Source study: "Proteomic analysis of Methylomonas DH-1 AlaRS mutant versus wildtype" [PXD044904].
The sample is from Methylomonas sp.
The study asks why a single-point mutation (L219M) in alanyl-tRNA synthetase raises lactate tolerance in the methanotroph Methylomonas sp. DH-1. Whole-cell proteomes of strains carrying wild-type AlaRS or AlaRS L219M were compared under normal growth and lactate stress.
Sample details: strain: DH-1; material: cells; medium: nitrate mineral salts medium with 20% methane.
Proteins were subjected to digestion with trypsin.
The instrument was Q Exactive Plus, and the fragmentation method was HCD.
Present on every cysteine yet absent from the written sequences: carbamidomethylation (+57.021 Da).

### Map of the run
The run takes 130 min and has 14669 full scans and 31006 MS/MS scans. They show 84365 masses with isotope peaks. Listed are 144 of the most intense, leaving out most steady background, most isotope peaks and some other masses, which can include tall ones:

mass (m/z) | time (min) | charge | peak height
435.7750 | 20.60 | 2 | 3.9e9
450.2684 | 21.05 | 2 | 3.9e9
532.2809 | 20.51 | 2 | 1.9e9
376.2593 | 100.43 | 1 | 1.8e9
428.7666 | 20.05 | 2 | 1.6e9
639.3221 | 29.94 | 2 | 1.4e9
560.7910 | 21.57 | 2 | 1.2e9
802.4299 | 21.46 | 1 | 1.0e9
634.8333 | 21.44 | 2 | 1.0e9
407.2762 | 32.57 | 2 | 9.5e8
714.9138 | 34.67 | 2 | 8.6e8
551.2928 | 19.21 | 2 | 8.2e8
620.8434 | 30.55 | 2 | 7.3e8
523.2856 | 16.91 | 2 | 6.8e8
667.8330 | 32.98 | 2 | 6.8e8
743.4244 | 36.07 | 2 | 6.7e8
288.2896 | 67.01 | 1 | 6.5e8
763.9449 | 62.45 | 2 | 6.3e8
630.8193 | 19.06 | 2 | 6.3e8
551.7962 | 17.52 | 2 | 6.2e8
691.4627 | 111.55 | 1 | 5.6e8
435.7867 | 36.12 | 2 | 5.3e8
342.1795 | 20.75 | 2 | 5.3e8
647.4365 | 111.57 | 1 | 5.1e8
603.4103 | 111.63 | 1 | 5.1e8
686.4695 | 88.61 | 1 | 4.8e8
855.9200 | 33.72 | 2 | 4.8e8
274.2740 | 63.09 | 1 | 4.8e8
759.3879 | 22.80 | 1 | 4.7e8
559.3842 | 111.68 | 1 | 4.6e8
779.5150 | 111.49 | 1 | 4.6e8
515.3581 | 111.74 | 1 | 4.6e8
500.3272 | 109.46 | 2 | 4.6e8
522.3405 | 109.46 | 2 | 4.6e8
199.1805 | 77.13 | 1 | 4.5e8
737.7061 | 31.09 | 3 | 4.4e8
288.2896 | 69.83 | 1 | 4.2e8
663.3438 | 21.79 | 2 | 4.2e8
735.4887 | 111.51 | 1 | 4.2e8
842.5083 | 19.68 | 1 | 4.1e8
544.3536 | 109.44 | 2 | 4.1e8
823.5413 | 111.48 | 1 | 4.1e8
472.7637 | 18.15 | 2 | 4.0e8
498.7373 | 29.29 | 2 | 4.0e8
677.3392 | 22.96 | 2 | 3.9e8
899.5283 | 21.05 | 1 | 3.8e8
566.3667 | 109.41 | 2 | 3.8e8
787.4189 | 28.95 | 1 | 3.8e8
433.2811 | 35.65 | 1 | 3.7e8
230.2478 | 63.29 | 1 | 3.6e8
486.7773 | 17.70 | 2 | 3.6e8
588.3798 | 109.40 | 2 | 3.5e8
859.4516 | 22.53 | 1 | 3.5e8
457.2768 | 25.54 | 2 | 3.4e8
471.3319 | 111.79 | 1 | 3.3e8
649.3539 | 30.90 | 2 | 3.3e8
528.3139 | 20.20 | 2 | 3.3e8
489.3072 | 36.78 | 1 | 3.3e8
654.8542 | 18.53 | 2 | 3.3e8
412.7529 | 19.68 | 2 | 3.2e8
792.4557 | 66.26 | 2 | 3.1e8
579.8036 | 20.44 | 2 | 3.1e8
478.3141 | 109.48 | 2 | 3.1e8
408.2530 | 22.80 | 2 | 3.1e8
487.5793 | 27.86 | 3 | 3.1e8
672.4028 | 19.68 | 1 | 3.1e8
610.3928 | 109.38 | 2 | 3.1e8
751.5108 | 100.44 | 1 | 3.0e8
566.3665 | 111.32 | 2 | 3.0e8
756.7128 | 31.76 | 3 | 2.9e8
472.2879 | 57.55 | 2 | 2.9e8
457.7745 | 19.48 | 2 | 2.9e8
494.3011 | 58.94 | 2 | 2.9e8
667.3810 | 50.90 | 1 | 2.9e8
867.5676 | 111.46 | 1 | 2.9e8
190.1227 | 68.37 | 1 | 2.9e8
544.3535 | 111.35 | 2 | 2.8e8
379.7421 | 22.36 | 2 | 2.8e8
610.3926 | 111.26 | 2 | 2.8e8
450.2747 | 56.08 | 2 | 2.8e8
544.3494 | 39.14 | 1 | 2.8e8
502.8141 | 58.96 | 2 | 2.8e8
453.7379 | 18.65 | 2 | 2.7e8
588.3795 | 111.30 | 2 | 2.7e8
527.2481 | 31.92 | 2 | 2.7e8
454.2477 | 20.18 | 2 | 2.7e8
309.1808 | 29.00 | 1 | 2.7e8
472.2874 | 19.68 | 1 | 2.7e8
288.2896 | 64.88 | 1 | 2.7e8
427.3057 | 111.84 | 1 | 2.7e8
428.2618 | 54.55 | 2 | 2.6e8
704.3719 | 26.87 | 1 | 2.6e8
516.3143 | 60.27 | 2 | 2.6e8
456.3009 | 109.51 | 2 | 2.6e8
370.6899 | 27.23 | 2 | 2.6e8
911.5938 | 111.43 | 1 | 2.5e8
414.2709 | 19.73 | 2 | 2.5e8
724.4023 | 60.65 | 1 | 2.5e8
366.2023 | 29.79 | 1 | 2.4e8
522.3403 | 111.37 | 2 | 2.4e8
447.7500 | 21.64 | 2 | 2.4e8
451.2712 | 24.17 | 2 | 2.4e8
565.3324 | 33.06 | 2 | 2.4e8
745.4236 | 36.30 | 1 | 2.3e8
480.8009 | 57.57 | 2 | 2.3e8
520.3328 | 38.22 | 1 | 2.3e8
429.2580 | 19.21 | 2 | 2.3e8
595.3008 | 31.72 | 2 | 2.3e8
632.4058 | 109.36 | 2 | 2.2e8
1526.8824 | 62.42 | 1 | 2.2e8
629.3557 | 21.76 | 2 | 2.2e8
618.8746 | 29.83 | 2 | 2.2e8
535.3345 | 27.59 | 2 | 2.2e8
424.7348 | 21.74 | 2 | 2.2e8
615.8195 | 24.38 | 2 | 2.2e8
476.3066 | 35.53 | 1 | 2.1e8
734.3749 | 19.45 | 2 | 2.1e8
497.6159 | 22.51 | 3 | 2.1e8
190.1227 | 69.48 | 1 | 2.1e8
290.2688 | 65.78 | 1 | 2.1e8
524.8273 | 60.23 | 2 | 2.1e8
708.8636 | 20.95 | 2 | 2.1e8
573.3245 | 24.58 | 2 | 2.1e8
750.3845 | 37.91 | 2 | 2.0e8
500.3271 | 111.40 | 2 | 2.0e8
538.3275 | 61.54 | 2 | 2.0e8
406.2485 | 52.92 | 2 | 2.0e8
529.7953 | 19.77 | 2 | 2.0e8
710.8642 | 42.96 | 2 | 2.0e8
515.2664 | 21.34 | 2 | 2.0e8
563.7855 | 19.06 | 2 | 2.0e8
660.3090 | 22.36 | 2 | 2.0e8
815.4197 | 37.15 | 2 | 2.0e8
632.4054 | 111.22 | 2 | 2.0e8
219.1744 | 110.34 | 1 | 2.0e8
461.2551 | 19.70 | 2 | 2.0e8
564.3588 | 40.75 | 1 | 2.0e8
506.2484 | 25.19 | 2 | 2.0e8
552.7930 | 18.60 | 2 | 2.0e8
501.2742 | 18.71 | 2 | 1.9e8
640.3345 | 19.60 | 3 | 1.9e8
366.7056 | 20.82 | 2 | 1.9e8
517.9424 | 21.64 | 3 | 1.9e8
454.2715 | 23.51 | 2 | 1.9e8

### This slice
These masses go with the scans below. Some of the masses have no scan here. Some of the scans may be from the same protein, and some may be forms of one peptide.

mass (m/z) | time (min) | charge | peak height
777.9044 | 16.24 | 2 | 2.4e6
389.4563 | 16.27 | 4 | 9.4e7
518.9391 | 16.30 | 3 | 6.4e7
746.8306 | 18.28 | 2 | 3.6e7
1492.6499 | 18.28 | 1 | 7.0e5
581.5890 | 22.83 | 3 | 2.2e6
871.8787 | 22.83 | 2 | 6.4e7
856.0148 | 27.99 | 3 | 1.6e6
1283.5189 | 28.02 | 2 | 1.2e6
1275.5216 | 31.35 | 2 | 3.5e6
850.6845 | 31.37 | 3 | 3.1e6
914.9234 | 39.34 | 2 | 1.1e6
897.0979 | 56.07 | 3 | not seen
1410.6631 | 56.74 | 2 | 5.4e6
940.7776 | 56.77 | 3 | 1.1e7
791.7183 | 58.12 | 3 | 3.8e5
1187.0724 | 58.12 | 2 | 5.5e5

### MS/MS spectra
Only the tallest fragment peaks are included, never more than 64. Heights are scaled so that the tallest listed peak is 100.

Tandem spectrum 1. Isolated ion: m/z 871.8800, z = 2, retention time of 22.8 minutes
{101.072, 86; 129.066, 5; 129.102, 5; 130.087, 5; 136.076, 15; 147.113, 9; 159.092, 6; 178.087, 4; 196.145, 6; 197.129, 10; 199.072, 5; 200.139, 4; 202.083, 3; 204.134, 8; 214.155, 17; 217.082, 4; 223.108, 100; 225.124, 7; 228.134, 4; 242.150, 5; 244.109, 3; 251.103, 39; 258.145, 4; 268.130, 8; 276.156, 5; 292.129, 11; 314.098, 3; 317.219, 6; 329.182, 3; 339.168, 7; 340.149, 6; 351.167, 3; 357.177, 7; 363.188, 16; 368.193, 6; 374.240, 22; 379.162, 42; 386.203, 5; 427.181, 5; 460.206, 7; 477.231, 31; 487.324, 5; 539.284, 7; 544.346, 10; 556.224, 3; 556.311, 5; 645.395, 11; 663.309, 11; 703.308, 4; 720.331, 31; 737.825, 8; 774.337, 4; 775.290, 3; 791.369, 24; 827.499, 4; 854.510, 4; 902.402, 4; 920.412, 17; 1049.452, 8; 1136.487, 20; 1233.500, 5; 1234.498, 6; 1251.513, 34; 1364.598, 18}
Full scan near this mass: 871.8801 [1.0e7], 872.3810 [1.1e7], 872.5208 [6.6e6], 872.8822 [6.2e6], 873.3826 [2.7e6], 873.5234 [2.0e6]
Hits:
1. SYQIDSEEAGWNSEK (confidence 99%)
Peak annotations:
{101.072, 86 (Q immonium); 129.066, 5 (internal AG); 129.102, 5 (y1-H2O+); 130.087, 5 (y1-NH3+); 136.076, 15 (Y immonium); 147.113, 9 (y1+); 159.092, 6 (W immonium); 178.087, 4 (n/a); 196.145, 6 (n/a); 197.129, 10 (n/a); 199.072, 5 (internal SE-H2O); 200.139, 4 (n/a); 202.083, 3 (internal NS); 204.134, 8 (n/a); 214.155, 17 (internal QI-CO); 217.082, 4 (internal SE); 223.108, 100 (a2+); 225.124, 7 (n/a); 228.134, 4 (n/a); 242.150, 5 (internal QI); 244.109, 3 (internal GW); 251.103, 39 (b2+); 258.145, 4 (y2-H2O+); 268.130, 8 (n/a); 276.156, 5 (y2+); 292.129, 11 (internal YQ); 314.098, 3 (n/a); 317.219, 6 (n/a); 329.182, 3 (n/a); 339.168, 7 (n/a); 340.149, 6 (n/a); 351.167, 3 (a3+); 357.177, 7 (internal QID); 363.188, 16 (y3+); 368.193, 6 (n/a); 374.240, 22 (n/a); 379.162, 42 (b3+); 386.203, 5 (n/a); 427.181, 5 (n/a); 460.206, 7 (y4-NH3+); 477.231, 31 (y4+); 487.324, 5 (n/a); 539.284, 7 (n/a); 544.346, 10 (n/a); 556.224, 3 (n/a); 556.311, 5 (n/a); 645.395, 11 (n/a); 663.309, 11 (y5+); 703.308, 4 (y6-NH3+); 720.331, 31 (y6+); 737.825, 8 (y13-H2O++); 774.337, 4 (y7-NH3+); 775.290, 3 (n/a); 791.369, 24 (y7+); 827.499, 4 (n/a); 854.510, 4 (n/a); 902.402, 4 (y8-H2O+); 920.412, 17 (y8+); 1049.452, 8 (y9+); 1136.487, 20 (y10+); 1233.500, 5 (y11-H2O+); 1234.498, 6 (y11-NH3+); 1251.513, 34 (y11+); 1364.598, 18 (y12+)}

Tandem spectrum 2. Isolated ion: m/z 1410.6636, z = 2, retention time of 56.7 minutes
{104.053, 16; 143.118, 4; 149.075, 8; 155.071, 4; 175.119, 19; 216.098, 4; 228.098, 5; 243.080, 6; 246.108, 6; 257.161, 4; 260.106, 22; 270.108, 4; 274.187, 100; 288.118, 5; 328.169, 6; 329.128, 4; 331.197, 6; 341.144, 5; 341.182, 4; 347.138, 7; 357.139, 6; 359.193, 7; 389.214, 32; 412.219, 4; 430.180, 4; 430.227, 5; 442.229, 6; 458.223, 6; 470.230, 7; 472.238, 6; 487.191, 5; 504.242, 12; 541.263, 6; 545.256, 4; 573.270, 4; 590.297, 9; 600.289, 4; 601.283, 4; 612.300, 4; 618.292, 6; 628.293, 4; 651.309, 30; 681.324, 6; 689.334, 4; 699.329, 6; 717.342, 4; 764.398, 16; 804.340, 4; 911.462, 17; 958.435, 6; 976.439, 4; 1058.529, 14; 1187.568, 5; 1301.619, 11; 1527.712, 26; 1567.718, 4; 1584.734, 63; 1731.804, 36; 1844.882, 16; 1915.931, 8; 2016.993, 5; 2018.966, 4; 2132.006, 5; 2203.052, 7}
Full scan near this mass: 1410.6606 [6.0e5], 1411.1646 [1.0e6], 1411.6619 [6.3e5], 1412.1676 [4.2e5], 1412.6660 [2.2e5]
Hits:
1. MQSTGIADTALFGPENEFFIFDDVR (confidence 99%)
Peak annotations:
{104.053, 16 (M immonium); 143.118, 4 (n/a); 149.075, 8 (n/a); 155.071, 4 (n/a); 175.119, 19 (y1+); 216.098, 4 (internal QS); 228.098, 5 (internal STG-H2O); 243.080, 6 (b2-NH3+); 246.108, 6 (internal STG); 257.161, 4 (y2-NH3+); 260.106, 22 (b2+); 270.108, 4 (internal ADT-H2O); 274.187, 100 (y2+); 288.118, 5 (internal ADT); 328.169, 6 (n/a); 329.128, 4 (b3-H2O+); 331.197, 6 (n/a); 341.144, 5 (internal PEN); 341.182, 4 (n/a); 347.138, 7 (b3+); 357.139, 6 (n/a); 359.193, 7 (internal STGI); 389.214, 32 (y3+); 412.219, 4 (n/a); 430.180, 4 (b4-H2O+); 430.227, 5 (n/a); 442.229, 6 (n/a); 458.223, 6 (n/a); 470.230, 7 (n/a); 472.238, 6 (n/a); 487.191, 5 (b5-H2O+); 504.242, 12 (y4+); 541.263, 6 (n/a); 545.256, 4 (n/a); 573.270, 4 (n/a); 590.297, 9 (a6+); 600.289, 4 (b6-H2O+); 601.283, 4 (n/a); 612.300, 4 (n/a); 618.292, 6 (b6+); 628.293, 4 (n/a); 651.309, 30 (y5+); 681.324, 6 (n/a); 689.334, 4 (b7+); 699.329, 6 (n/a); 717.342, 4 (n/a); 764.398, 16 (y6+); 804.340, 4 (n/a); 911.462, 17 (y7+); 958.435, 6 (b10-H2O+); 976.439, 4 (b10+); 1058.529, 14 (y8+); 1187.568, 5 (y9+); 1301.619, 11 (y10+); 1527.712, 26 (y12+); 1567.718, 4 (y13-NH3+); 1584.734, 63 (y13+); 1731.804, 36 (y14+); 1844.882, 16 (y15+); 1915.931, 8 (y16+); 2016.993, 5 (y17+); 2018.966, 4 (n/a); 2132.006, 5 (y18+); 2203.052, 7 (y19+)}

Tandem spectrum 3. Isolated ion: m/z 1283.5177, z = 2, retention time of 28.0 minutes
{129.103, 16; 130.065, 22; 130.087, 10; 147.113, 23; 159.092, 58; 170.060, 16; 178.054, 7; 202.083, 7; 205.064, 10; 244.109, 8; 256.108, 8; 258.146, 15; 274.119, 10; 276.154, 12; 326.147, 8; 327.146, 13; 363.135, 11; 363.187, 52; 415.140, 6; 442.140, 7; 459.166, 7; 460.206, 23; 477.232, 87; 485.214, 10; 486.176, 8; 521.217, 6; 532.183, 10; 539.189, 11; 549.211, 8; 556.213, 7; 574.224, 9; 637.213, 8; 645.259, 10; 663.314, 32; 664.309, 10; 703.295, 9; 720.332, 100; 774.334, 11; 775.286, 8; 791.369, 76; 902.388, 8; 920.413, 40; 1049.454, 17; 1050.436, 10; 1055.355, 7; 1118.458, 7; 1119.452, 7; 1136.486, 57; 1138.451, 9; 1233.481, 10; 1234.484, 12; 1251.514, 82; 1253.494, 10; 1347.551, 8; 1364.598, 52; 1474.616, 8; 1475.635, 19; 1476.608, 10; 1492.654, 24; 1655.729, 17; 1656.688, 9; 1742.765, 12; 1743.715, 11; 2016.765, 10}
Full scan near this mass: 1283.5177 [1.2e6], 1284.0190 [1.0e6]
Hits:
1. WSAGM(+15.99)GGCSYQIDSEEAGWNSEK picked at isotope +1 (confidence 99%)
Peak annotations:
{129.103, 16 (y1-H2O+); 130.065, 22 (n/a); 130.087, 10 (y1-NH3+); 147.113, 23 (y1+); 159.092, 58 (W immonium); 170.060, 16 (n/a); 178.054, 7 (n/a); 202.083, 7 (internal NS); 205.064, 10 (internal GM(+15.99)); 244.109, 8 (internal GW); 256.108, 8 (b2-H2O+); 258.146, 15 (y2-H2O+); 274.119, 10 (b2+); 276.154, 12 (y2+); 326.147, 8 (n/a); 327.146, 13 (b3-H2O+); 363.135, 11 (internal SAGM(+15.99)); 363.187, 52 (y3+); 415.140, 6 (n/a); 442.140, 7 (n/a); 459.166, 7 (n/a); 460.206, 23 (y4-NH3+); 477.232, 87 (y4+); 485.214, 10 (b5-CH4SO+); 486.176, 8 (n/a); 521.217, 6 (a5+); 532.183, 10 (n/a); 539.189, 11 (internal CSYQ); 549.211, 8 (b5+); 556.213, 7 (n/a); 574.224, 9 (n/a); 637.213, 8 (n/a); 645.259, 10 (n/a); 663.314, 32 (y5+); 664.309, 10 (n/a); 703.295, 9 (n/a); 720.332, 100 (y6+); 774.334, 11 (n/a); 775.286, 8 (n/a); 791.369, 76 (y7+); 902.388, 8 (n/a); 920.413, 40 (y8+); 1049.454, 17 (y9+); 1050.436, 10 (n/a); 1055.355, 7 (n/a); 1118.458, 7 (n/a); 1119.452, 7 (y10-NH3+); 1136.486, 57 (y10+); 1138.451, 9 (n/a); 1233.481, 10 (n/a); 1234.484, 12 (y11-NH3+); 1251.514, 82 (y11+); 1253.494, 10 (n/a); 1347.551, 8 (n/a); 1364.598, 52 (y12+); 1474.616, 8 (n/a); 1475.635, 19 (y13-NH3+); 1476.608, 10 (n/a); 1492.654, 24 (y13+); 1655.729, 17 (y14+); 1656.688, 9 (n/a); 1742.765, 12 (y15+); 1743.715, 11 (n/a); 2016.765, 10 (n/a)}

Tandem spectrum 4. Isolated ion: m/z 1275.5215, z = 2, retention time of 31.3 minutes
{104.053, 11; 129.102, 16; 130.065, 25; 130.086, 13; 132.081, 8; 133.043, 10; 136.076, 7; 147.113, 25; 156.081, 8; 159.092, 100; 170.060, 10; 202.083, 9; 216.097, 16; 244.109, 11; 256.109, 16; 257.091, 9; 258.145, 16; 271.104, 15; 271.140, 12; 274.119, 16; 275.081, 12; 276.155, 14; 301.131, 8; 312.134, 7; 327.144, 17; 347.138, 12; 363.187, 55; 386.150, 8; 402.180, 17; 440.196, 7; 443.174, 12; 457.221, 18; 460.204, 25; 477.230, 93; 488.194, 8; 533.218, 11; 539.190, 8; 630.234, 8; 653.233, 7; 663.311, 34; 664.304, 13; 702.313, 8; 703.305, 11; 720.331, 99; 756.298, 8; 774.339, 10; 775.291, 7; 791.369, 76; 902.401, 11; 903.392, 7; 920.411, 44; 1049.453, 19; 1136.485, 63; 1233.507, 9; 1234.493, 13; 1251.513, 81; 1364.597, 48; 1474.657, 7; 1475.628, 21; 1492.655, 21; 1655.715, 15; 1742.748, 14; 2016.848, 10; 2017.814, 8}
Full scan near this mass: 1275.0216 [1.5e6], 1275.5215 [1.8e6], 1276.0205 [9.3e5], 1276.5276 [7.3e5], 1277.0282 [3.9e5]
Hits:
1. WSAGMGGCSYQIDSEEAGWNSEK picked at isotope +1 (confidence 99%)
Peak annotations:
{104.053, 11 (M immonium); 129.102, 16 (y1-H2O+); 130.065, 25 (n/a); 130.086, 13 (y1-NH3+); 132.081, 8 (n/a); 133.043, 10 (C(cam) immonium); 136.076, 7 (Y immonium); 147.113, 25 (y1+); 156.081, 8 (n/a); 159.092, 100 (W immonium); 170.060, 10 (n/a); 202.083, 9 (internal NS); 216.097, 16 (internal SAG); 244.109, 11 (internal GW); 256.109, 16 (b2-H2O+); 257.091, 9 (n/a); 258.145, 16 (y2-H2O+); 271.104, 15 (n/a); 271.140, 12 (n/a); 274.119, 16 (b2+); 275.081, 12 (internal GGC); 276.155, 14 (y2+); 301.131, 8 (internal WN); 312.134, 7 (n/a); 327.144, 17 (b3-H2O+); 347.138, 12 (internal SAGM); 363.187, 55 (y3+); 386.150, 8 (n/a); 402.180, 17 (b4+); 440.196, 7 (n/a); 443.174, 12 (n/a); 457.221, 18 (n/a); 460.204, 25 (y4-NH3+); 477.230, 93 (y4+); 488.194, 8 (n/a); 533.218, 11 (b5+); 539.190, 8 (internal CSYQ); 630.234, 8 (n/a); 653.233, 7 (n/a); 663.311, 34 (y5+); 664.304, 13 (n/a); 702.313, 8 (n/a); 703.305, 11 (y6-NH3+); 720.331, 99 (y6+); 756.298, 8 (n/a); 774.339, 10 (y7-NH3+); 775.291, 7 (n/a); 791.369, 76 (y7+); 902.401, 11 (y8-H2O+); 903.392, 7 (y8-NH3+); 920.411, 44 (y8+); 1049.453, 19 (y9+); 1136.485, 63 (y10+); 1233.507, 9 (y11-H2O+); 1234.493, 13 (y11-NH3+); 1251.513, 81 (y11+); 1364.597, 48 (y12+); 1474.657, 7 (y13-H2O+); 1475.628, 21 (y13-NH3+); 1492.655, 21 (y13+); 1655.715, 15 (y14+); 1742.748, 14 (y15+); 2016.848, 10 (n/a); 2017.814, 8 (n/a)}

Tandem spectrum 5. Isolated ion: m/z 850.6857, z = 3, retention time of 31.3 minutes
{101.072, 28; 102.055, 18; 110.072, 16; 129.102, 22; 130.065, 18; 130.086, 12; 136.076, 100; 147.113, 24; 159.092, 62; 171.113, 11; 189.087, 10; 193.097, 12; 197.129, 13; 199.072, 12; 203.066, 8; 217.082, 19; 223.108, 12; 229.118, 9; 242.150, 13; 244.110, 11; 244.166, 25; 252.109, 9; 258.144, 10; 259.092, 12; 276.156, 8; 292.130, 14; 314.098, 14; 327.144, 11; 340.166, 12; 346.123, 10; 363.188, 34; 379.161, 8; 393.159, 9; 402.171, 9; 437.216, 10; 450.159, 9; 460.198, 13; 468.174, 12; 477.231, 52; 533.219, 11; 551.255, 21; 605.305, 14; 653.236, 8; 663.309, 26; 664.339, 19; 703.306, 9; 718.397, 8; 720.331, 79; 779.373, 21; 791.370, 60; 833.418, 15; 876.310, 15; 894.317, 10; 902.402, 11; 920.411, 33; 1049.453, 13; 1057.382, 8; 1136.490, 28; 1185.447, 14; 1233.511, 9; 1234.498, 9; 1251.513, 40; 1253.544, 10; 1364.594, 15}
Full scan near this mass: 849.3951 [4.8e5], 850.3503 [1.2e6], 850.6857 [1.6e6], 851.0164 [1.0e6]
Hits:
1. WSAGMGGCSYQIDSEEAGWNSEK picked at isotope +1 (confidence 99%)
Peak annotations:
{101.072, 28 (Q immonium); 102.055, 18 (E immonium); 110.072, 16 (n/a); 129.102, 22 (y1-H2O+); 130.065, 18 (n/a); 130.086, 12 (y1-NH3+); 136.076, 100 (Y immonium); 147.113, 24 (y1+); 159.092, 62 (W immonium); 171.113, 11 (n/a); 189.087, 10 (internal SE-CO); 193.097, 12 (n/a); 197.129, 13 (n/a); 199.072, 12 (internal SE-H2O); 203.066, 8 (internal DS); 217.082, 19 (internal SE); 223.108, 12 (n/a); 229.118, 9 (internal ID); 242.150, 13 (internal QI); 244.110, 11 (internal GW); 244.166, 25 (n/a); 252.109, 9 (n/a); 258.144, 10 (y2-H2O+); 259.092, 12 (internal EE); 276.156, 8 (y2+); 292.130, 14 (internal YQ); 314.098, 14 (n/a); 327.144, 11 (b3-H2O+); 340.166, 12 (n/a); 346.123, 10 (internal SEE); 363.188, 34 (y3+); 379.161, 8 (internal SYQ); 393.159, 9 (n/a); 402.171, 9 (n/a); 437.216, 10 (n/a); 450.159, 9 (n/a); 460.198, 13 (n/a); 468.174, 12 (n/a); 477.231, 52 (y4+); 533.219, 11 (b5+); 551.255, 21 (n/a); 605.305, 14 (n/a); 653.236, 8 (n/a); 663.309, 26 (y5+); 664.339, 19 (n/a); 703.306, 9 (y6-NH3+); 718.397, 8 (n/a); 720.331, 79 (y6+); 779.373, 21 (n/a); 791.370, 60 (y7+); 833.418, 15 (n/a); 876.310, 15 (b9-H2O+); 894.317, 10 (b9+); 902.402, 11 (y8-H2O+); 920.411, 33 (y8+); 1049.453, 13 (y9+); 1057.382, 8 (b10+); 1136.490, 28 (y10+); 1185.447, 14 (b11+); 1233.511, 9 (y11-H2O+); 1234.498, 9 (n/a); 1251.513, 40 (y11+); 1253.544, 10 (n/a); 1364.594, 15 (y12+)}

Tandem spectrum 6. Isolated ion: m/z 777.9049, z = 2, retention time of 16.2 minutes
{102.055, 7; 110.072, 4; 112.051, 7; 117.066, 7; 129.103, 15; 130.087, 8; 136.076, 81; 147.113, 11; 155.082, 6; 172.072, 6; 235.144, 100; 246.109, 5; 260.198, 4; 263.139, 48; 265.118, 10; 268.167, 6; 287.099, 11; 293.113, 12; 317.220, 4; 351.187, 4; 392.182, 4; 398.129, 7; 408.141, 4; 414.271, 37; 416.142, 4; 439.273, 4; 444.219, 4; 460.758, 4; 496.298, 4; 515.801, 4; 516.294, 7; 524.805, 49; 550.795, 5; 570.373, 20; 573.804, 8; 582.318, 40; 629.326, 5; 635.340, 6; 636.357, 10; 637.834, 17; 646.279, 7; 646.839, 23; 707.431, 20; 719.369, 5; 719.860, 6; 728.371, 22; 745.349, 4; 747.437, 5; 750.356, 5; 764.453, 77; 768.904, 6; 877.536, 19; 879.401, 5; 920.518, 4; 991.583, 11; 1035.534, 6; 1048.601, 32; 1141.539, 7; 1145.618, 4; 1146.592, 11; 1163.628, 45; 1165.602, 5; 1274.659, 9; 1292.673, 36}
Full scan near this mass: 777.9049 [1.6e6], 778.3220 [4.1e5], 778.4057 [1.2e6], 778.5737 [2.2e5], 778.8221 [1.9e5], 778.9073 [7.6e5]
Hits:
1. VYEN(+0.98)GNIGHRPGIK (confidence 99%)
Peak annotations:
{102.055, 7 (E immonium); 110.072, 4 (H immonium); 112.051, 7 (n/a); 117.066, 7 (n/a); 129.103, 15 (y1-H2O+); 130.087, 8 (y1-NH3+); 136.076, 81 (Y immonium); 147.113, 11 (y1+); 155.082, 6 (internal PG); 172.072, 6 (internal GN); 235.144, 100 (a2+); 246.109, 5 (n/a); 260.198, 4 (y2+); 263.139, 48 (b2+); 265.118, 10 (internal YE-CO); 268.167, 6 (internal PGI); 287.099, 11 (internal N(+0.98)GN); 293.113, 12 (internal YE); 317.220, 4 (y3+); 351.187, 4 (internal GHR); 392.182, 4 (b3+); 398.129, 7 (n/a); 408.141, 4 (internal YEN(+0.98)); 414.271, 37 (y4+); 416.142, 4 (internal EN(+0.98)GN); 439.273, 4 (y8++); 444.219, 4 (n/a); 460.758, 4 (n/a); 496.298, 4 (y9++); 515.801, 4 (n/a); 516.294, 7 (y10-NH3++); 524.805, 49 (y10++); 550.795, 5 (n/a); 570.373, 20 (y5+); 573.804, 8 (y11-NH3++); 582.318, 40 (y11++); 629.326, 5 (n/a); 635.340, 6 (n/a); 636.357, 10 (n/a); 637.834, 17 (y12-H2O++); 646.279, 7 (n/a); 646.839, 23 (y12++); 707.431, 20 (y6+); 719.369, 5 (y13-H2O++); 719.860, 6 (y13-NH3++); 728.371, 22 (y13++); 745.349, 4 (n/a); 747.437, 5 (n/a); 750.356, 5 (n/a); 764.453, 77 (y7+); 768.904, 6 (prec-H2O++); 877.536, 19 (y8+); 879.401, 5 (n/a); 920.518, 4 (n/a); 991.583, 11 (y9+); 1035.534, 6 (n/a); 1048.601, 32 (y10+); 1141.539, 7 (b10+); 1145.618, 4 (n/a); 1146.592, 11 (y11-NH3+); 1163.628, 45 (y11+); 1165.602, 5 (n/a); 1274.659, 9 (y12-H2O+); 1292.673, 36 (y12+)}

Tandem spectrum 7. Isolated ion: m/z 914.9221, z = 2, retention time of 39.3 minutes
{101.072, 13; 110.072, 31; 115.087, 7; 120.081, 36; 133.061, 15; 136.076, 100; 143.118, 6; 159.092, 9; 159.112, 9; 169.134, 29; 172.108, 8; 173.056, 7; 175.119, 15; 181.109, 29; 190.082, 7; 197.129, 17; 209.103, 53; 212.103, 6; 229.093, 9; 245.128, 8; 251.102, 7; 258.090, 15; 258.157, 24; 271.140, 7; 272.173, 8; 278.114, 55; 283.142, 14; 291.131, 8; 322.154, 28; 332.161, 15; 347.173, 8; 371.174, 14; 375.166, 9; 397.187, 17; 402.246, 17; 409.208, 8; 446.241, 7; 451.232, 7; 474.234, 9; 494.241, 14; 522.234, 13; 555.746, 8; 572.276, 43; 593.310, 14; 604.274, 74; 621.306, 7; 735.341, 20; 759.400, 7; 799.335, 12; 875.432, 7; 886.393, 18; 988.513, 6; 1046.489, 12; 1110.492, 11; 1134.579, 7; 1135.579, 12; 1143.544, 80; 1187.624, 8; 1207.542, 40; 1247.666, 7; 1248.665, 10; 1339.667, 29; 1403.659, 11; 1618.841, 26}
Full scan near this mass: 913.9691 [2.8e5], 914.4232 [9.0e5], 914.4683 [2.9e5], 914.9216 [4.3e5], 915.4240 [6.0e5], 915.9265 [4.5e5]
Hits:
1. GGYFPVPPVDSFQDM(+15.99)R picked at isotope +1 (confidence 99%)
Peak annotations:
{101.072, 13 (Q immonium); 110.072, 31 (n/a); 115.087, 7 (n/a); 120.081, 36 (F immonium); 133.061, 15 (n/a); 136.076, 100 (Y immonium); 143.118, 6 (n/a); 159.092, 9 (n/a); 159.112, 9 (n/a); 169.134, 29 (n/a); 172.108, 8 (n/a); 173.056, 7 (n/a); 175.119, 15 (y1+); 181.109, 29 (n/a); 190.082, 7 (n/a); 197.129, 17 (n/a); 209.103, 53 (n/a); 212.103, 6 (n/a); 229.093, 9 (n/a); 245.128, 8 (n/a); 251.102, 7 (n/a); 258.090, 15 (n/a); 258.157, 24 (y2-CH4SO+); 271.140, 7 (n/a); 272.173, 8 (n/a); 278.114, 55 (b3+); 283.142, 14 (n/a); 291.131, 8 (n/a); 322.154, 28 (y2+); 332.161, 15 (n/a); 347.173, 8 (n/a); 371.174, 14 (n/a); 375.166, 9 (n/a); 397.187, 17 (n/a); 402.246, 17 (n/a); 409.208, 8 (internal PPVD); 446.241, 7 (n/a); 451.232, 7 (n/a); 474.234, 9 (n/a); 494.241, 14 (a5+); 522.234, 13 (b5+); 555.746, 8 (y9++); 572.276, 43 (y10-CH4SO++); 593.310, 14 (a6+); 604.274, 74 (y10++); 621.306, 7 (b6+); 735.341, 20 (y6-CH4SO+); 759.400, 7 (n/a); 799.335, 12 (y6+); 875.432, 7 (n/a); 886.393, 18 (n/a); 988.513, 6 (n/a); 1046.489, 12 (y9-CH4SO+); 1110.492, 11 (y9+); 1134.579, 7 (n/a); 1135.579, 12 (n/a); 1143.544, 80 (y10-CH4SO+); 1187.624, 8 (n/a); 1207.542, 40 (y10+); 1247.666, 7 (n/a); 1248.665, 10 (n/a); 1339.667, 29 (y12-CH4SO+); 1403.659, 11 (y12+); 1618.841, 26 (n/a)}

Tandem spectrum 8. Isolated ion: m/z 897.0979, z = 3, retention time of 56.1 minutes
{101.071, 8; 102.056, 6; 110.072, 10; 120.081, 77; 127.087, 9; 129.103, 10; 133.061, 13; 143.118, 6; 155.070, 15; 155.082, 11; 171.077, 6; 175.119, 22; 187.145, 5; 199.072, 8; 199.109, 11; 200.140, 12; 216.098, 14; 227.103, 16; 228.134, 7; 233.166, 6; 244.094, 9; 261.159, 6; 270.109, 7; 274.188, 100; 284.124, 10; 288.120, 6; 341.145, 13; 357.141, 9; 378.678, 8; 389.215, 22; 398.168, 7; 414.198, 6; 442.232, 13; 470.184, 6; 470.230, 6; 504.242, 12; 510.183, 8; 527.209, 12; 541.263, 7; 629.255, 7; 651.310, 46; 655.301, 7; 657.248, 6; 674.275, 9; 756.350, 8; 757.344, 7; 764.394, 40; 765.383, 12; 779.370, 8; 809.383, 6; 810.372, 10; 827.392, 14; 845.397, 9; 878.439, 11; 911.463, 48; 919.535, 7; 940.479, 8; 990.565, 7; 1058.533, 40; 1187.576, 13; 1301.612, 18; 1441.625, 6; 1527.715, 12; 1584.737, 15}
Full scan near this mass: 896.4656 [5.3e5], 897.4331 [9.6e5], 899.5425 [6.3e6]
Relative to scan 2, the neutral mass is about 131.04 Da lighter. Recurring here: scan 2's y5+, y6+, y7+, y8+, y9+, y10+, y12+ and y13+. Moved by the same mass: that scan's b3+ to 216.10 (b2+ here), b10+ to 845.40 (b9+ here).
Hits:
1. QSTGIADTALFGPENEFFIFDDVR (confidence 99%)
Peak annotations:
{101.071, 8 (a1+); 102.056, 6 (E immonium); 110.072, 10 (n/a); 120.081, 77 (F immonium); 127.087, 9 (internal GP-CO); 129.103, 10 (n/a); 133.061, 13 (n/a); 143.118, 6 (n/a); 155.070, 15 (n/a); 155.082, 11 (internal GP); 171.077, 6 (n/a); 175.119, 22 (y1+); 187.145, 5 (n/a); 199.072, 8 (b2-NH3+); 199.109, 11 (internal PE-CO); 200.140, 12 (n/a); 216.098, 14 (b2+); 227.103, 16 (internal PE); 228.134, 7 (n/a); 233.166, 6 (internal LF-CO); 244.094, 9 (internal EN); 261.159, 6 (internal LF); 270.109, 7 (internal ADT-H2O); 274.188, 100 (y2+); 284.124, 10 (internal GPE); 288.120, 6 (internal ADT); 341.145, 13 (internal PEN); 357.141, 9 (b4-NH3+); 378.678, 8 (n/a); 389.215, 22 (y3+); 398.168, 7 (internal GPEN); 414.198, 6 (n/a); 442.232, 13 (n/a); 470.184, 6 (n/a); 470.230, 6 (b5-NH3+); 504.242, 12 (y4+); 510.183, 8 (n/a); 527.209, 12 (n/a); 541.263, 7 (b6-NH3+); 629.255, 7 (n/a); 651.310, 46 (y5+); 655.301, 7 (b7-H2O+); 657.248, 6 (n/a); 674.275, 9 (n/a); 756.350, 8 (b8-H2O+); 757.344, 7 (b8-NH3+); 764.394, 40 (y6+); 765.383, 12 (n/a); 779.370, 8 (n/a); 809.383, 6 (n/a); 810.372, 10 (n/a); 827.392, 14 (b9-H2O+); 845.397, 9 (b9+); 878.439, 11 (n/a); 911.463, 48 (y7+); 919.535, 7 (n/a); 940.479, 8 (b10-H2O+); 990.565, 7 (n/a); 1058.533, 40 (y8+); 1187.576, 13 (y9+); 1301.612, 18 (y10+); 1441.625, 6 (n/a); 1527.715, 12 (y12+); 1584.737, 15 (y13+)}

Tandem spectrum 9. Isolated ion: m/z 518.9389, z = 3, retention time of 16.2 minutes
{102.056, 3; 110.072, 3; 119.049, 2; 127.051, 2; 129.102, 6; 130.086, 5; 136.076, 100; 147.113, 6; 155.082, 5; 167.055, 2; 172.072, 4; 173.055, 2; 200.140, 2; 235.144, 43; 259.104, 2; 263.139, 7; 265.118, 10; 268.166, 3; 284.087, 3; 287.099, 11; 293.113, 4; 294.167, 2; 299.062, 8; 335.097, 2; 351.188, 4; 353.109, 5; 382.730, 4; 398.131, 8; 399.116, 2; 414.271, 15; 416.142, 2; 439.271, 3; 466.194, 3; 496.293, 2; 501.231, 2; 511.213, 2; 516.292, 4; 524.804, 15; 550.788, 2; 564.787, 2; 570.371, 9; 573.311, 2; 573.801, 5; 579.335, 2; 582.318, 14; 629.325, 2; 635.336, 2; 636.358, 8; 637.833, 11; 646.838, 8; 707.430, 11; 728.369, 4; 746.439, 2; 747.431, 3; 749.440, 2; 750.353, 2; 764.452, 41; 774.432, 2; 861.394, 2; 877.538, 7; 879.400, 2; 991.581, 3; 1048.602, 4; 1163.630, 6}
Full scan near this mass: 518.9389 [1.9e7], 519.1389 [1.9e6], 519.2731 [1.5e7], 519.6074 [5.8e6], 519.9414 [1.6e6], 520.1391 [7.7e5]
Same neutral mass as scan 6, at another charge and at about the same time. The peaks in common include scan 6's y9+, y9++, y10+, y10++, y11+, y11++, y12++ and y13++.
Hits:
1. VYEN(+0.98)GNIGHRPGIK (confidence 99%)
Peak annotations:
{102.056, 3 (E immonium); 110.072, 3 (H immonium); 119.049, 2 (n/a); 127.051, 2 (n/a); 129.102, 6 (y1-H2O+); 130.086, 5 (y1-NH3+); 136.076, 100 (Y immonium); 147.113, 6 (y1+); 155.082, 5 (internal PG); 167.055, 2 (n/a); 172.072, 4 (internal GN); 173.055, 2 (internal N(+0.98)G); 200.140, 2 (n/a); 235.144, 43 (a2+); 259.104, 2 (n/a); 263.139, 7 (b2+); 265.118, 10 (internal YE-CO); 268.166, 3 (internal PGI); 284.087, 3 (n/a); 287.099, 11 (internal N(+0.98)GN); 293.113, 4 (internal YE); 294.167, 2 (internal HR); 299.062, 8 (n/a); 335.097, 2 (n/a); 351.188, 4 (internal GHR); 353.109, 5 (n/a); 382.730, 4 (y7++); 398.131, 8 (n/a); 399.116, 2 (n/a); 414.271, 15 (y4+); 416.142, 2 (internal EN(+0.98)GN); 439.271, 3 (y8++); 466.194, 3 (n/a); 496.293, 2 (y9++); 501.231, 2 (n/a); 511.213, 2 (n/a); 516.292, 4 (y10-NH3++); 524.804, 15 (y10++); 550.788, 2 (n/a); 564.787, 2 (n/a); 570.371, 9 (y5+); 573.311, 2 (n/a); 573.801, 5 (y11-NH3++); 579.335, 2 (n/a); 582.318, 14 (y11++); 629.325, 2 (n/a); 635.336, 2 (n/a); 636.358, 8 (n/a); 637.833, 11 (y12-H2O++); 646.838, 8 (y12++); 707.430, 11 (y6+); 728.369, 4 (y13++); 746.439, 2 (n/a); 747.431, 3 (y7-NH3+); 749.440, 2 (n/a); 750.353, 2 (n/a); 764.452, 41 (y7+); 774.432, 2 (n/a); 861.394, 2 (n/a); 877.538, 7 (y8+); 879.400, 2 (n/a); 991.581, 3 (y9+); 1048.602, 4 (y10+); 1163.630, 6 (y11+)}

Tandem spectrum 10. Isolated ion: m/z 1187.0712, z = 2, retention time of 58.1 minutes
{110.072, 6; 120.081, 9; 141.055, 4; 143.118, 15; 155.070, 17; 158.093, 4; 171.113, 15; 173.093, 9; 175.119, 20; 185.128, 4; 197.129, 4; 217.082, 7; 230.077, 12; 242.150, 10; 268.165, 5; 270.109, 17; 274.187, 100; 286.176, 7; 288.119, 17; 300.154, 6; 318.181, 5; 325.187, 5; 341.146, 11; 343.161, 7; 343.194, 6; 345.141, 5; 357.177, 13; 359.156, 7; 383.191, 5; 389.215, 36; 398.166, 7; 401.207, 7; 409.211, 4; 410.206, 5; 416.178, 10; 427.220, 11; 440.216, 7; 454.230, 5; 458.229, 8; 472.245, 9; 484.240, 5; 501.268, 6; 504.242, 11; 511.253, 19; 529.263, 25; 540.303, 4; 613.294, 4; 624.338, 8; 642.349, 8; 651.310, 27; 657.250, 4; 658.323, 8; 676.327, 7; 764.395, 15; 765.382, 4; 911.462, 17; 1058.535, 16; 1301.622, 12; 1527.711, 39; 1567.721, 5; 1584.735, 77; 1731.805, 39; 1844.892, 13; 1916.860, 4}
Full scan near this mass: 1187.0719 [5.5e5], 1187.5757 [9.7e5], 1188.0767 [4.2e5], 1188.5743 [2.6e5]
Compared with scan 8, this peptide measures about 316.14 Da lighter. Shared peaks include scan 8's y4+, y5+, y6+, y7+, y8+, y10+, y12+ and y13+. Shifted by that mass: that scan's b9+ to 529.26 (b6+ here).
Hits:
1. GIADTALFGPENEFFIFDDVR (confidence 99%)
Peak annotations:
{110.072, 6 (n/a); 120.081, 9 (F immonium); 141.055, 4 (n/a); 143.118, 15 (a2+); 155.070, 17 (n/a); 158.093, 4 (y1-NH3+); 171.113, 15 (b2+); 173.093, 9 (internal TA); 175.119, 20 (y1+); 185.128, 4 (internal IA); 197.129, 4 (n/a); 217.082, 7 (internal DT); 230.077, 12 (n/a); 242.150, 10 (b3+); 268.165, 5 (internal TAL-H2O); 270.109, 17 (internal ADT-H2O); 274.187, 100 (y2+); 286.176, 7 (internal TAL); 288.119, 17 (internal ADT); 300.154, 6 (internal IAD); 318.181, 5 (internal LFG); 325.187, 5 (n/a); 341.146, 11 (internal PEN); 343.161, 7 (n/a); 343.194, 6 (n/a); 345.141, 5 (n/a); 357.177, 13 (b4+); 359.156, 7 (internal ADTA); 383.191, 5 (n/a); 389.215, 36 (y3+); 398.166, 7 (internal GPEN); 401.207, 7 (internal IADT); 409.211, 4 (n/a); 410.206, 5 (n/a); 416.178, 10 (n/a); 427.220, 11 (n/a); 440.216, 7 (b5-H2O+); 454.230, 5 (n/a); 458.229, 8 (b5+); 472.245, 9 (n/a); 484.240, 5 (n/a); 501.268, 6 (a6+); 504.242, 11 (y4+); 511.253, 19 (b6-H2O+); 529.263, 25 (b6+); 540.303, 4 (n/a); 613.294, 4 (n/a); 624.338, 8 (b7-H2O+); 642.349, 8 (b7+); 651.310, 27 (y5+); 657.250, 4 (n/a); 658.323, 8 (n/a); 676.327, 7 (n/a); 764.395, 15 (y6+); 765.382, 4 (n/a); 911.462, 17 (y7+); 1058.535, 16 (y8+); 1301.622, 12 (y10+); 1527.711, 39 (y12+); 1567.721, 5 (y13-NH3+); 1584.735, 77 (y13+); 1731.805, 39 (y14+); 1844.892, 13 (y15+); 1916.860, 4 (n/a)}

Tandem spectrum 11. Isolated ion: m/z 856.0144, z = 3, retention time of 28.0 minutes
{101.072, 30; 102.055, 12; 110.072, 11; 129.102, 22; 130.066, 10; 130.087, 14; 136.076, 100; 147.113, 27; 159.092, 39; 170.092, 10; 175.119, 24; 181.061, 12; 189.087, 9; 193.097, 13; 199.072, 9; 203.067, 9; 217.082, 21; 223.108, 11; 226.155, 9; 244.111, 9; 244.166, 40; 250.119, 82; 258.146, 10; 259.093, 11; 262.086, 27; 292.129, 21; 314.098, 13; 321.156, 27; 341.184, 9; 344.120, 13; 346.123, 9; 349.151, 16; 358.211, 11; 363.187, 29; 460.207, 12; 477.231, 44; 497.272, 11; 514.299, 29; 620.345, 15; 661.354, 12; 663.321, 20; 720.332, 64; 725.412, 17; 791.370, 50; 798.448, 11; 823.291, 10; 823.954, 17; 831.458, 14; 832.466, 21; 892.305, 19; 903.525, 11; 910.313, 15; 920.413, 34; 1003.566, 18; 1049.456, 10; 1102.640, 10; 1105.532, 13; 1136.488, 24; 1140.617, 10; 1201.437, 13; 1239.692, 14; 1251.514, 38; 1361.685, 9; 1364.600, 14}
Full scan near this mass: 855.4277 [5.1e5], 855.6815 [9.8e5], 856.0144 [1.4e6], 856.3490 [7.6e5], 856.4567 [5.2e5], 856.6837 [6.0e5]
Hits:
1. WSAGM(+15.99)GGCSYQIDSEEAGWNSEK picked at isotope +1 (confidence 95%)
Peak annotations:
{101.072, 30 (Q immonium); 102.055, 12 (E immonium); 110.072, 11 (n/a); 129.102, 22 (y1-H2O+); 130.066, 10 (n/a); 130.087, 14 (y1-NH3+); 136.076, 100 (Y immonium); 147.113, 27 (y1+); 159.092, 39 (W immonium); 170.092, 10 (n/a); 175.119, 24 (n/a); 181.061, 12 (n/a); 189.087, 9 (internal SE-CO); 193.097, 13 (n/a); 199.072, 9 (internal SE-H2O); 203.067, 9 (internal DS); 217.082, 21 (internal SE); 223.108, 11 (n/a); 226.155, 9 (n/a); 244.111, 9 (n/a); 244.166, 40 (n/a); 250.119, 82 (n/a); 258.146, 10 (y2-H2O+); 259.093, 11 (internal EE); 262.086, 27 (internal GM(+15.99)G); 292.129, 21 (internal YQ); 314.098, 13 (n/a); 321.156, 27 (n/a); 341.184, 9 (n/a); 344.120, 13 (n/a); 346.123, 9 (internal SEE); 349.151, 16 (n/a); 358.211, 11 (n/a); 363.187, 29 (y3+); 460.207, 12 (y4-NH3+); 477.231, 44 (y4+); 497.272, 11 (n/a); 514.299, 29 (n/a); 620.345, 15 (n/a); 661.354, 12 (n/a); 663.321, 20 (n/a); 720.332, 64 (y6+); 725.412, 17 (n/a); 791.370, 50 (y7+); 798.448, 11 (n/a); 823.291, 10 (b8+); 823.954, 17 (n/a); 831.458, 14 (n/a); 832.466, 21 (n/a); 892.305, 19 (b9-H2O+); 903.525, 11 (n/a); 910.313, 15 (b9+); 920.413, 34 (y8+); 1003.566, 18 (n/a); 1049.456, 10 (y9+); 1102.640, 10 (n/a); 1105.532, 13 (n/a); 1136.488, 24 (y10+); 1140.617, 10 (n/a); 1201.437, 13 (b11+); 1239.692, 14 (n/a); 1251.514, 38 (y11+); 1361.685, 9 (n/a); 1364.600, 14 (y12+)}

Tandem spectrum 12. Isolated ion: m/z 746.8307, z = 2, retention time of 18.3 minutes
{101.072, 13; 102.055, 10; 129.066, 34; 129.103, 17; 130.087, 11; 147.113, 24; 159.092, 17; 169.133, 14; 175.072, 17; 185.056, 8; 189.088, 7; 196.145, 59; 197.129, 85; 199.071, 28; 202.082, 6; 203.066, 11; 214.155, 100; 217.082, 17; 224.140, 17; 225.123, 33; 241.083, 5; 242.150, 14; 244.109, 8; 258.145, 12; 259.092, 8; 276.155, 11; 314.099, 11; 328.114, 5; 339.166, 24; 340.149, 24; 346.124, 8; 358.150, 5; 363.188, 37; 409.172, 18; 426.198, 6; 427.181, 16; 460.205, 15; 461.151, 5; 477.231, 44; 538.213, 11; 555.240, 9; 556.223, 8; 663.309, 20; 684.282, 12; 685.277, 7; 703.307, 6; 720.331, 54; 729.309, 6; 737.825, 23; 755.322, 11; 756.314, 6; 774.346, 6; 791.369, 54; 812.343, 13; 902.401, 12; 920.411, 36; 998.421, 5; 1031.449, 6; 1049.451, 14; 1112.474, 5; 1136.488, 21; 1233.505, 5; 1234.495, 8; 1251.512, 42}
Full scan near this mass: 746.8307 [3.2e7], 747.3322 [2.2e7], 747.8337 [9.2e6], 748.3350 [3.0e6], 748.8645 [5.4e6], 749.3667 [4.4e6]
Relative to scan 1, this peptide measures about 250.10 Da lighter. Recurring here: that scan's y4+, y5+, y6+, y7+, y8+, y9+, y10+ and y11+.
Hits:
1. QIDSEEAGWNSEK (confidence 99%)
Peak annotations:
{101.072, 13 (a1+); 102.055, 10 (E immonium); 129.066, 34 (internal AG); 129.103, 17 (y1-H2O+); 130.087, 11 (y1-NH3+); 147.113, 24 (y1+); 159.092, 17 (W immonium); 169.133, 14 (n/a); 175.072, 17 (internal DS-CO); 185.056, 8 (internal DS-H2O); 189.088, 7 (internal SE-CO); 196.145, 59 (n/a); 197.129, 85 (n/a); 199.071, 28 (internal SE-H2O); 202.082, 6 (internal NS); 203.066, 11 (internal DS); 214.155, 100 (a2+); 217.082, 17 (internal SE); 224.140, 17 (b2-H2O+); 225.123, 33 (b2-NH3+); 241.083, 5 (internal EE-H2O); 242.150, 14 (b2+); 244.109, 8 (internal GW); 258.145, 12 (y2-H2O+); 259.092, 8 (internal EE); 276.155, 11 (y2+); 314.099, 11 (n/a); 328.114, 5 (internal SEE-H2O); 339.166, 24 (b3-H2O+); 340.149, 24 (b3-NH3+); 346.124, 8 (internal SEE); 358.150, 5 (internal GWN); 363.188, 37 (y3+); 409.172, 18 (n/a); 426.198, 6 (b4-H2O+); 427.181, 16 (b4-NH3+); 460.205, 15 (y4-NH3+); 461.151, 5 (internal DSEE); 477.231, 44 (y4+); 538.213, 11 (n/a); 555.240, 9 (b5-H2O+); 556.223, 8 (b5-NH3+); 663.309, 20 (y5+); 684.282, 12 (b6-H2O+); 685.277, 7 (n/a); 703.307, 6 (y6-NH3+); 720.331, 54 (y6+); 729.309, 6 (n/a); 737.825, 23 (prec-H2O++); 755.322, 11 (b7-H2O+); 756.314, 6 (n/a); 774.346, 6 (y7-NH3+); 791.369, 54 (y7+); 812.343, 13 (b8-H2O+); 902.401, 12 (y8-H2O+); 920.411, 36 (y8+); 998.421, 5 (b9-H2O+); 1031.449, 6 (y9-H2O+); 1049.451, 14 (y9+); 1112.474, 5 (b10-H2O+); 1136.488, 21 (y10+); 1233.505, 5 (y11-H2O+); 1234.495, 8 (y11-NH3+); 1251.512, 42 (y11+)}

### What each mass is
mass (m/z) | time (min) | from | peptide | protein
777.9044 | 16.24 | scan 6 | VYEN(+0.98)GNIGHRPGIK | glnA
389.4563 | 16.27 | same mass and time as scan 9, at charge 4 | VYEN(+0.98)GNIGHRPGIK | glnA
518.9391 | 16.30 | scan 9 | VYEN(+0.98)GNIGHRPGIK | glnA
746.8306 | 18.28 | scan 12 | QIDSEEAGWNSEK | glnA
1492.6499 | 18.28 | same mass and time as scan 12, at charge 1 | QIDSEEAGWNSEK | glnA
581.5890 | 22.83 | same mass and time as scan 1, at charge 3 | SYQIDSEEAGWNSEK | glnA
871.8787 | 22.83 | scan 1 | SYQIDSEEAGWNSEK | glnA
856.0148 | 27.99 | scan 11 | WSAGM(+15.99)GGCSYQIDSEEAGWNSEK picked at isotope +1 | glnA
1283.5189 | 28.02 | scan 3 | WSAGM(+15.99)GGCSYQIDSEEAGWNSEK picked at isotope +1 | glnA
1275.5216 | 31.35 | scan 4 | WSAGMGGCSYQIDSEEAGWNSEK picked at isotope +1 | glnA
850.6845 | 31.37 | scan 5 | WSAGMGGCSYQIDSEEAGWNSEK picked at isotope +1 | glnA
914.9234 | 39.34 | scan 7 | GGYFPVPPVDSFQDM(+15.99)R picked at isotope +1 | glnA
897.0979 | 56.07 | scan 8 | QSTGIADTALFGPENEFFIFDDVR | glnA
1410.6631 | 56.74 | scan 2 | MQSTGIADTALFGPENEFFIFDDVR | glnA
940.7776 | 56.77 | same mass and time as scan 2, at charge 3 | MQSTGIADTALFGPENEFFIFDDVR | glnA
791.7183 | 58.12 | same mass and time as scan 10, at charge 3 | GIADTALFGPENEFFIFDDVR | glnA
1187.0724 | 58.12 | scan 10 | GIADTALFGPENEFFIFDDVR | glnA

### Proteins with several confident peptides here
- Scans 1, 2, 3, 4, 5, 6, 7, 8, 9, 10, 11 and 12: 8 peptides of Glutamine synthetase (glnA, A0A291ILR8, Methylomonas koyamae). These scans cover residues 116-193 of its 469 residues.